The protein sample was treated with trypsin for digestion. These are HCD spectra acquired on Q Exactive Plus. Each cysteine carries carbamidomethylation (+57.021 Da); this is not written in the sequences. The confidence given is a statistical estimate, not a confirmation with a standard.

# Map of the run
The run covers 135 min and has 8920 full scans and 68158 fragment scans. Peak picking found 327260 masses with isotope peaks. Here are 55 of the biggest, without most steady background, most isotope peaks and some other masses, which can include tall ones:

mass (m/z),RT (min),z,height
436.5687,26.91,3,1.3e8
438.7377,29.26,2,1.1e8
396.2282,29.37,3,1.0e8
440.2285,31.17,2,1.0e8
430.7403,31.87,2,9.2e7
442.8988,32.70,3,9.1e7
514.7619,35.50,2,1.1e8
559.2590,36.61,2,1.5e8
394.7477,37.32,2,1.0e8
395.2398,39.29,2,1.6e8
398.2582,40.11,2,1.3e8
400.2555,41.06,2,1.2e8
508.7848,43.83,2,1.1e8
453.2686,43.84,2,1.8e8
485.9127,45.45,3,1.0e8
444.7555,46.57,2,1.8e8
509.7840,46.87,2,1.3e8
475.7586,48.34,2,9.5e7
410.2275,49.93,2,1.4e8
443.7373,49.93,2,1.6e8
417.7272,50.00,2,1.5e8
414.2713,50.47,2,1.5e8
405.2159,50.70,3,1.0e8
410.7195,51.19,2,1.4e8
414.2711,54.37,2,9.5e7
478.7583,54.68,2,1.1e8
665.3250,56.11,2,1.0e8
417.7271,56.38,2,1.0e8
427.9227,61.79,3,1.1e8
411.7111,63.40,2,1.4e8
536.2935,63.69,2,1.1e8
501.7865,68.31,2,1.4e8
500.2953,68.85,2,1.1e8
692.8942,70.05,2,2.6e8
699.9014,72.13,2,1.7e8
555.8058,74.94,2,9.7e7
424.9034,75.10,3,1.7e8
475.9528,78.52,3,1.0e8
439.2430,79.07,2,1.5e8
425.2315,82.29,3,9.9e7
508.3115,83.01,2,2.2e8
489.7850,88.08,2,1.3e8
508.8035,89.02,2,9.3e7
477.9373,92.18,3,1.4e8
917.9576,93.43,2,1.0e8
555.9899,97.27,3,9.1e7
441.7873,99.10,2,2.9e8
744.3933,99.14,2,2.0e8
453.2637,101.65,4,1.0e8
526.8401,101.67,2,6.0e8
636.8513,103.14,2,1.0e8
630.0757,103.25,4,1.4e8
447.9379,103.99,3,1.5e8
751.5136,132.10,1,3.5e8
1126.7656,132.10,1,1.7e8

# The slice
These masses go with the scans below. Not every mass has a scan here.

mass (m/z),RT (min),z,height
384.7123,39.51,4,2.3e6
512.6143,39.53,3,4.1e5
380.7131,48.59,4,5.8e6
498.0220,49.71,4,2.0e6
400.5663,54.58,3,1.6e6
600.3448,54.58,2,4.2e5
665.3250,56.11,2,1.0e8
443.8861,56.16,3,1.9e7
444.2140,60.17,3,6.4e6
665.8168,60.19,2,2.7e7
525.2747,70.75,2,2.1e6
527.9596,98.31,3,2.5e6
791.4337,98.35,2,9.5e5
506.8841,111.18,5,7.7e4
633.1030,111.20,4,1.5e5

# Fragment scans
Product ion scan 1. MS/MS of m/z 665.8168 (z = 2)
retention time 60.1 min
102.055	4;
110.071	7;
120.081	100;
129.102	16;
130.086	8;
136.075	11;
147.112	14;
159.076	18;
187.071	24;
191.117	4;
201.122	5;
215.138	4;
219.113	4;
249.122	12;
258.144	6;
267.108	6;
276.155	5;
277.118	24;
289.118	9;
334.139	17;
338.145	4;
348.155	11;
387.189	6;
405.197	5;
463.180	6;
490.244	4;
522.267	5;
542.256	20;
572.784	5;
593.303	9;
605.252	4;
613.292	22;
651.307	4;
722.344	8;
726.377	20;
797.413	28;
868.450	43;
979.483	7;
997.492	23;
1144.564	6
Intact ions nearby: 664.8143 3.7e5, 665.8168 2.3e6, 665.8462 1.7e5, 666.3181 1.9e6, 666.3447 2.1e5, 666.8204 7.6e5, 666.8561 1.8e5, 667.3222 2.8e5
Possible sequences:
* DAFEAALAHEQ[+0.9840]K (confident, 99%)
Identified fragments:
| m/z | ion |
|---|---|
| 102.055 | imm. E |
| 110.071 | imm. H |
| 120.081 | imm. F |
| 129.102 | y(1)-H2O |
| 130.086 | y(1)-NH3 |
| 147.112 | y(1) |
| 159.076 | a(2) |
| 187.071 | b(2) |
| 191.117 | internal AF-CO |
| 219.113 | internal AF |
| 249.122 | internal FE-CO |
| 258.144 | y(2)-H2O |
| 267.108 | internal HE |
| 276.155 | y(2) |
| 277.118 | internal FE |
| 334.139 | b(3) |
| 338.145 | internal AHE |
| 348.155 | internal AFE |
| 387.189 | y(3)-H2O |
| 405.197 | y(3) |
| 463.180 | b(4) |
| 490.244 | y(9)-H2O²⁺ |
| 542.256 | y(4) |
| 572.784 | y(10)²⁺ |
| 605.252 | b(6) |
| 613.292 | y(5) |
| 726.377 | y(6) |
| 797.413 | y(7) |
| 868.450 | y(8) |
| 979.483 | y(9)-H2O |
| 997.492 | y(9) |
| 1144.564 | y(10) |

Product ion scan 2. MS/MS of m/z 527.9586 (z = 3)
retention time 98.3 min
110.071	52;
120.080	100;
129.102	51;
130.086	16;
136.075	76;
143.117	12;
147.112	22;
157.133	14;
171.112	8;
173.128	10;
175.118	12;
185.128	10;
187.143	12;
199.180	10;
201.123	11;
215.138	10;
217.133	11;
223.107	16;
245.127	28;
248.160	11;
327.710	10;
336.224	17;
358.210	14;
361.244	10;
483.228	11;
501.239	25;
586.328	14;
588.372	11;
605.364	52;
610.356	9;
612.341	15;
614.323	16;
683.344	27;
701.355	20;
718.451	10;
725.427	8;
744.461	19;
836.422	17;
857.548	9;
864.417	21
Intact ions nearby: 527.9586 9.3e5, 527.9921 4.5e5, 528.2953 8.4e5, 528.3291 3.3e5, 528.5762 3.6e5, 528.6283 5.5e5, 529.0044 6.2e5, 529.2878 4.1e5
Possible sequences:
* REGASLSYLPFITK (confident, 99%)
Identified fragments:
| m/z | ion |
|---|---|
| 120.080 | imm. F |
| 129.102 | y(1)-H2O |
| 130.086 | y(1)-NH3 |
| 136.075 | imm. Y |
| 147.112 | y(1) |
| 173.128 | internal SL-CO |
| 187.143 | internal IT-CO |
| 201.123 | internal SL |
| 215.138 | internal IT |
| 217.133 | internal PF-CO |
| 245.127 | internal PF |
| 248.160 | y(2) |
| 358.210 | internal LPF |
| 361.244 | y(3) |
| 483.228 | b(5)-H2O |
| 501.239 | b(5) |
| 586.328 | a(6) |
| 605.364 | y(5) |
| 614.323 | b(6) |
| 683.344 | b(7)-H2O |
| 701.355 | b(7) |
| 718.451 | y(6) |
| 836.422 | a(8) |
| 864.417 | b(8) |
Likely co-fragmented peptide: GKLGANAILGVSLAVAK [z=3] - y(6) 588.372, b(7) 612.341, b(8) 725.427, y(8) 744.461, y(9) 857.548

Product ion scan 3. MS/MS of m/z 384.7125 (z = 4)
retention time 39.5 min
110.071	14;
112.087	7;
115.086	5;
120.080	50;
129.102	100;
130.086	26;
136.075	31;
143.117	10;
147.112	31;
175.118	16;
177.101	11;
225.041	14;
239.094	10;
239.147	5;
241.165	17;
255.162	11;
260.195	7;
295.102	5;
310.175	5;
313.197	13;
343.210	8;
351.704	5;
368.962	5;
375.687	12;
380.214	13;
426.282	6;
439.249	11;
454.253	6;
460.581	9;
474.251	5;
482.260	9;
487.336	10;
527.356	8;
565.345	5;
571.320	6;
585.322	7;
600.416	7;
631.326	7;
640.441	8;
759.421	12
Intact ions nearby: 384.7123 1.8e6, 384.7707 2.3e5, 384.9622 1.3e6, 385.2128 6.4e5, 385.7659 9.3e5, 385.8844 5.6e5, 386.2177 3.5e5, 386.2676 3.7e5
Possible sequences:
* GVRLM[+15.9949]GFGHRVYK (confident, 99%)
Identified fragments:
| m/z | ion |
|---|---|
| 110.071 | imm. H |
| 112.087 | imm. R-NH3 |
| 120.080 | imm. F |
| 129.102 | a(2) |
| 130.086 | y(1)-NH3 |
| 136.075 | imm. Y |
| 147.112 | y(1) |
| 310.175 | y(2) |
| 313.197 | b(3) |
| 351.704 | y(5)²⁺ |
| 380.214 | y(6)²⁺ |
| 426.282 | b(4) |
| 460.581 | y(11)³⁺ |
| 482.260 | y(8)²⁺ |
| 565.345 | y(4) |
| 759.421 | y(6) |

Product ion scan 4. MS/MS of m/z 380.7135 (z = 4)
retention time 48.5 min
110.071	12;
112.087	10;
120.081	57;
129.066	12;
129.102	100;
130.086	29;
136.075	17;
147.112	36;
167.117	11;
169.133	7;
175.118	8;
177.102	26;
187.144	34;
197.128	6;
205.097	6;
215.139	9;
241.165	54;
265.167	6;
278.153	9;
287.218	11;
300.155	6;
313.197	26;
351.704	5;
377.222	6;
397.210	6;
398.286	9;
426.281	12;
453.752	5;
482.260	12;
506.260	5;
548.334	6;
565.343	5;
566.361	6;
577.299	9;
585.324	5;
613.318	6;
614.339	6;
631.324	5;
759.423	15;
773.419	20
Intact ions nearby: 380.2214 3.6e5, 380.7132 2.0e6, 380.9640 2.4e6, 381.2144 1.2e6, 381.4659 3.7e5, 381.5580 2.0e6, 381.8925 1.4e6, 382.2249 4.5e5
Relative to scan 3, the neutral mass is about 16.00 Da lighter. Shared peaks include that scan's b(3), b(4), y(1), y(4), y(5)²⁺, y(6) and y(8)²⁺.
Possible sequences:
* GVRLMGFGHRVYK (confident, 99%)
Identified fragments:
| m/z | ion |
|---|---|
| 110.071 | imm. H |
| 112.087 | imm. R-NH3 |
| 120.081 | imm. F |
| 129.102 | a(2) |
| 130.086 | y(1)-NH3 |
| 136.075 | imm. Y |
| 147.112 | y(1) |
| 177.102 | internal GF-CO |
| 205.097 | internal GF |
| 313.197 | b(3) |
| 351.704 | y(5)²⁺ |
| 398.286 | a(4) |
| 426.281 | b(4) |
| 453.752 | y(7)²⁺ |
| 482.260 | y(8)²⁺ |
| 565.343 | y(4) |
| 614.339 | b(6) |
| 759.423 | y(6) |

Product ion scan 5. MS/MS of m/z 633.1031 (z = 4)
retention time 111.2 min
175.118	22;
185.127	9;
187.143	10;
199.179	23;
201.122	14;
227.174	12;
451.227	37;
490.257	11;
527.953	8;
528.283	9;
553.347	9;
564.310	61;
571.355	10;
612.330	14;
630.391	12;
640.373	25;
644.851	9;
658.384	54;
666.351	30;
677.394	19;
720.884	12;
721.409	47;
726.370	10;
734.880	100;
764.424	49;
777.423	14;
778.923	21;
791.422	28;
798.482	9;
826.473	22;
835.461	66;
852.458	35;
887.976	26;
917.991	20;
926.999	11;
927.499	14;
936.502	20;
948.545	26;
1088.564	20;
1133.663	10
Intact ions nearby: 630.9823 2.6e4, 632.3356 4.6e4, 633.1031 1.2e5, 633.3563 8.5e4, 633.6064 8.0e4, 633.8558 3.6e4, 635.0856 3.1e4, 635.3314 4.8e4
Possible sequences:
* TRVITSPAFDSRHILASILFER (confident, 99%)
Identified fragments:
| m/z | ion |
|---|---|
| 175.118 | y(1) |
| 185.127 | internal LA |
| 199.179 | internal IL-CO |
| 201.122 | internal SI |
| 227.174 | internal IL |
| 451.227 | y(3) |
| 490.257 | b(13)³⁺ |
| 527.953 | b(14)³⁺ |
| 528.283 | b(14)³⁺ isotope |
| 553.347 | b(5)-H2O |
| 564.310 | y(4) |
| 571.355 | b(5) |
| 630.391 | a(6) |
| 640.373 | b(6)-H2O |
| 658.384 | b(6) |
| 666.351 | b(12)²⁺ |
| 677.394 | y(5) |
| 721.409 | y(12)²⁺ |
| 726.370 | b(13)-NH3²⁺ |
| 734.880 | b(13)²⁺ |
| 764.424 | y(6) |
| 778.923 | y(13)²⁺ |
| 791.422 | b(14)²⁺ |
| 798.482 | a(8) |
| 826.473 | b(8) |
| 835.461 | y(7) |
| 852.458 | y(14)²⁺ |
| 887.976 | y(15)²⁺ |
| 917.991 | b(17)-H2O²⁺ |
| 926.999 | b(17)²⁺ |
| 927.499 | y(16)-H2O²⁺ |
| 936.502 | y(16)²⁺ |
| 948.545 | y(8) |
| 1088.564 | b(10) |

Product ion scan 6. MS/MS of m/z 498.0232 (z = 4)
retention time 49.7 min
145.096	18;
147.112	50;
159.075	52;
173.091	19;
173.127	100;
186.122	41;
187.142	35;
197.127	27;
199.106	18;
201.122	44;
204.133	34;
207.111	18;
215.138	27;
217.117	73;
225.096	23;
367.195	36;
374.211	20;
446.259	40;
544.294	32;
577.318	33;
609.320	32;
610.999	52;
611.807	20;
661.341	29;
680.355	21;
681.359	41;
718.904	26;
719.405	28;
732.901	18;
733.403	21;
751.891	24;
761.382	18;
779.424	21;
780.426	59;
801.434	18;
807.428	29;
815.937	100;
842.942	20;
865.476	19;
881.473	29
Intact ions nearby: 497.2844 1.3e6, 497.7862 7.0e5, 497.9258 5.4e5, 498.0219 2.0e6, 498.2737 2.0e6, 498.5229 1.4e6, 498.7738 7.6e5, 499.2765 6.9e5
Possible sequences: unassigned

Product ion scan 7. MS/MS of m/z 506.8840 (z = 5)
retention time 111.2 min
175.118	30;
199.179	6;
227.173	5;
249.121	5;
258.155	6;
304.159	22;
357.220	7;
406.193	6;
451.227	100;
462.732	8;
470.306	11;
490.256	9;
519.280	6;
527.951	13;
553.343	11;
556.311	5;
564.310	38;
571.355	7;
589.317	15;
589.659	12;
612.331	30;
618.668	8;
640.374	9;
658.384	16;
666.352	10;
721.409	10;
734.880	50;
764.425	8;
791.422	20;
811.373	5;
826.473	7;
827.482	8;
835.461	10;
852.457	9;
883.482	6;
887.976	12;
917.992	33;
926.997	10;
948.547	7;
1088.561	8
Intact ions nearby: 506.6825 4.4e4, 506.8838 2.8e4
Possible sequences:
* TRVITSPAFDSRHILASILFER picked at isotope +1 (confident, 99%)
Identified fragments:
| m/z | ion |
|---|---|
| 175.118 | y(1) |
| 199.179 | internal IL-CO |
| 227.173 | internal IL |
| 258.155 | b(2) |
| 304.159 | y(2) |
| 357.220 | b(3) |
| 451.227 | y(3) |
| 470.306 | b(4) |
| 490.256 | b(13)³⁺ |
| 527.951 | b(14)³⁺ |
| 553.343 | b(5)-H2O |
| 564.310 | y(4) |
| 571.355 | b(5) |
| 640.374 | b(6)-H2O |
| 658.384 | b(6) |
| 666.352 | b(12)²⁺ |
| 721.409 | y(12)²⁺ |
| 734.880 | b(13)²⁺ |
| 764.425 | y(6) |
| 791.422 | b(14)²⁺ |
| 826.473 | b(8) |
| 827.482 | b(8) isotope |
| 835.461 | y(7) |
| 852.457 | y(14)²⁺ |
| 883.482 | b(16)²⁺ |
| 887.976 | y(15)²⁺ |
| 917.992 | b(17)-H2O²⁺ |
| 926.997 | b(17)²⁺ |
| 948.547 | y(8) |
| 1088.561 | b(10) |

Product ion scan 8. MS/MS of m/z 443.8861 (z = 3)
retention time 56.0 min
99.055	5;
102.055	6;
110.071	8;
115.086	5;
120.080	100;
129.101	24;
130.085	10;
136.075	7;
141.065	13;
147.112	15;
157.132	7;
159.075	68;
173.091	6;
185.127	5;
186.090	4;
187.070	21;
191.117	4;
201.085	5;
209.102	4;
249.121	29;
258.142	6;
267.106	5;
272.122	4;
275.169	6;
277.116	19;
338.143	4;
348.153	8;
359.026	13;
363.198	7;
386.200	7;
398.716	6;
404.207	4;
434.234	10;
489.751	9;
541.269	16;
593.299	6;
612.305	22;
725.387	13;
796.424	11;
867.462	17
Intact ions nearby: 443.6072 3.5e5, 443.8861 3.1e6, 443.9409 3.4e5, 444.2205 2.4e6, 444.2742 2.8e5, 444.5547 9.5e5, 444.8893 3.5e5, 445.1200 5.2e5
Against scan 1, the neutral mass is about 0.98 Da lighter. The peaks in common include that scan's b(2) and y(1). Shifted by that mass: scan 1's y(2) to 275.169, y(3) to 404.207, y(4) to 541.269, y(5) to 612.305, y(6) to 725.387.
Possible sequences:
* DAFEAALAHEQK (confident, 99%)
Identified fragments:
| m/z | ion |
|---|---|
| 102.055 | imm. E |
| 110.071 | imm. H |
| 120.080 | imm. F |
| 129.101 | y(1)-H2O |
| 130.085 | y(1)-NH3 |
| 147.112 | y(1) |
| 157.132 | internal AL-CO |
| 159.075 | a(2) |
| 173.091 | internal EA-CO |
| 185.127 | internal AL |
| 187.070 | b(2) |
| 201.085 | internal EA |
| 209.102 | internal AH |
| 249.121 | internal FE-CO |
| 258.142 | y(2)-NH3 |
| 267.106 | internal HE |
| 272.122 | internal EAA |
| 275.169 | y(2) |
| 277.116 | internal FE |
| 338.143 | internal AHE |
| 348.153 | internal AFE |
| 363.198 | y(6)²⁺ |
| 386.200 | y(3)-H2O |
| 398.716 | y(7)²⁺ |
| 404.207 | y(3) |
| 434.234 | y(8)²⁺ |
| 489.751 | y(9)-H2O²⁺ |
| 541.269 | y(4) |
| 612.305 | y(5) |
| 725.387 | y(6) |
| 796.424 | y(7) |
| 867.462 | y(8) |

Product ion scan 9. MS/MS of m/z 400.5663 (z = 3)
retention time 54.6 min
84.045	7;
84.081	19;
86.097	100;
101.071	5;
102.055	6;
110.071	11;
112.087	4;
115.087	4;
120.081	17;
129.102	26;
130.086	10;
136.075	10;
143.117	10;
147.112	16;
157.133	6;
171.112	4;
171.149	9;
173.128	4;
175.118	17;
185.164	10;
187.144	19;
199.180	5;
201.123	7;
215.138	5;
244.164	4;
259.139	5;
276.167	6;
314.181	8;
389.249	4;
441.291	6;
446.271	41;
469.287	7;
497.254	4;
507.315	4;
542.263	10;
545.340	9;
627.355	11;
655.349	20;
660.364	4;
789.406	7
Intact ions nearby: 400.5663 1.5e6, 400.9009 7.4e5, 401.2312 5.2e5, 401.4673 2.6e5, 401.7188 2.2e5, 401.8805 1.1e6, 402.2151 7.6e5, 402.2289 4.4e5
Possible sequences:
* ADARGALVGLTR (confident, 98%)
Identified fragments:
| m/z | ion |
|---|---|
| 86.097 | imm. L/I |
| 112.087 | imm. R-NH3 |
| 143.117 | internal GL-CO |
| 171.112 | internal GL |
| 175.118 | y(1) |
| 187.144 | internal LT-CO |
| 215.138 | internal LT |
| 259.139 | y(2)-NH3 |
| 276.167 | y(2) |
| 389.249 | y(3) |
| 446.271 | y(4) |
| 507.315 | y(10)²⁺ |
| 542.263 | b(6) |
| 545.340 | y(5) |
| 627.355 | a(7) |
| 655.349 | b(7) |

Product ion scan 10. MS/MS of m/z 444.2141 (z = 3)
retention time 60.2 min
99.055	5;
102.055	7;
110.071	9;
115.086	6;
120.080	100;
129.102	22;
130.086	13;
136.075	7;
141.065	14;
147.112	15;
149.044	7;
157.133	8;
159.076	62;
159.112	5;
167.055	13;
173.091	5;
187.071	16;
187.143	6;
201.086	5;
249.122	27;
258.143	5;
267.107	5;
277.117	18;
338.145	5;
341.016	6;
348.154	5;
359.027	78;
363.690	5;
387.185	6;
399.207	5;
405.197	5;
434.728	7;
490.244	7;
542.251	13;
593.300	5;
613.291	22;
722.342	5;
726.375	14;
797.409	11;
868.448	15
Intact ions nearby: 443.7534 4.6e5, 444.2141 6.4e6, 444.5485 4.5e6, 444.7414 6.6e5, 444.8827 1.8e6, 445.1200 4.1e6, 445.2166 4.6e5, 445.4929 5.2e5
Same neutral mass as scan 1, in a different charge state and at about the same time. The peaks in common include scan 1's b(2), y(1), y(3), y(4), y(5), y(6), y(7) and y(8).
Possible sequences:
* DAFEAALAHEQ[+0.9840]K (confident, 98%)
Identified fragments:
| m/z | ion |
|---|---|
| 102.055 | imm. E |
| 110.071 | imm. H |
| 120.080 | imm. F |
| 129.102 | y(1)-H2O |
| 130.086 | y(1)-NH3 |
| 147.112 | y(1) |
| 159.076 | a(2) |
| 173.091 | internal EA-CO |
| 187.071 | b(2) |
| 201.086 | internal EA |
| 249.122 | internal FE-CO |
| 258.143 | y(2)-H2O |
| 267.107 | internal HE |
| 277.117 | internal FE |
| 338.145 | internal AHE |
| 348.154 | internal AFE |
| 363.690 | y(6)²⁺ |
| 387.185 | y(3)-H2O |
| 399.207 | y(7)²⁺ |
| 405.197 | y(3) |
| 434.728 | y(8)²⁺ |
| 490.244 | y(9)-H2O²⁺ |
| 542.251 | y(4) |
| 613.291 | y(5) |
| 726.375 | y(6) |
| 797.409 | y(7) |
| 868.448 | y(8) |

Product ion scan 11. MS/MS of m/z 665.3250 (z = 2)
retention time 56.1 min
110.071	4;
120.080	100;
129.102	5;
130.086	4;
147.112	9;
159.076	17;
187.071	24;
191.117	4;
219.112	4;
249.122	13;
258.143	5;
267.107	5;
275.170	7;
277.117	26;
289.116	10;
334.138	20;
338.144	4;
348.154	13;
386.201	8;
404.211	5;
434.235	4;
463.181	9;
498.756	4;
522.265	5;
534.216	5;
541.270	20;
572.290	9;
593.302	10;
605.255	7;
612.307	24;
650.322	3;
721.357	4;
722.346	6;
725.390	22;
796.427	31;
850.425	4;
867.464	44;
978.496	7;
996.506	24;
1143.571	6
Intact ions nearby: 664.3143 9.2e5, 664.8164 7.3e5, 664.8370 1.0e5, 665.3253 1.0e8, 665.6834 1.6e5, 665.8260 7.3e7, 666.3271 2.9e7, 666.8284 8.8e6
Same neutral mass as scan 8, in a different charge state and at about the same time. The peaks in common include that scan's y(2), y(3), y(4), y(5), y(6), y(7), y(8) and y(8)²⁺.
Possible sequences:
* DAFEAALAHEQK (confident, 99%)
Identified fragments:
| m/z | ion |
|---|---|
| 110.071 | imm. H |
| 120.080 | imm. F |
| 129.102 | y(1)-H2O |
| 130.086 | y(1)-NH3 |
| 147.112 | y(1) |
| 159.076 | a(2) |
| 187.071 | b(2) |
| 191.117 | internal AF-CO |
| 219.112 | internal AF |
| 249.122 | internal FE-CO |
| 258.143 | y(2)-NH3 |
| 267.107 | internal HE |
| 275.170 | y(2) |
| 277.117 | internal FE |
| 334.138 | b(3) |
| 338.144 | internal AHE |
| 348.154 | internal AFE |
| 386.201 | y(3)-H2O |
| 404.211 | y(3) |
| 434.235 | y(8)²⁺ |
| 463.181 | b(4) |
| 498.756 | y(9)²⁺ |
| 534.216 | b(5) |
| 541.270 | y(4) |
| 572.290 | y(10)²⁺ |
| 605.255 | b(6) |
| 612.307 | y(5) |
| 725.390 | y(6) |
| 796.427 | y(7) |
| 867.464 | y(8) |
| 978.496 | y(9)-H2O |
| 996.506 | y(9) |
| 1143.571 | y(10) |

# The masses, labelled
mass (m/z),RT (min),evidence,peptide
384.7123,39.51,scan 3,GVRLM[+15.9949]GFGHRVYK
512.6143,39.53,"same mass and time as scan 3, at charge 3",GVRLM[+15.9949]GFGHRVYK
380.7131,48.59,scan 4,GVRLMGFGHRVYK
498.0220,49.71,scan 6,unassigned
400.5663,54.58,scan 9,ADARGALVGLTR
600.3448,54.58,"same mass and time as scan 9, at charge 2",ADARGALVGLTR
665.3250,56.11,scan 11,DAFEAALAHEQK
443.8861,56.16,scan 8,DAFEAALAHEQK
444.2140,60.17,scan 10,DAFEAALAHEQ[+0.9840]K
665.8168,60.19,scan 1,DAFEAALAHEQ[+0.9840]K
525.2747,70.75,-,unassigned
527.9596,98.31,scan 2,REGASLSYLPFITK
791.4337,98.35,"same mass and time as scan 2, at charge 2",REGASLSYLPFITK
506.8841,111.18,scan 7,TRVITSPAFDSRHILASILFER picked at isotope +1
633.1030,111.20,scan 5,TRVITSPAFDSRHILASILFER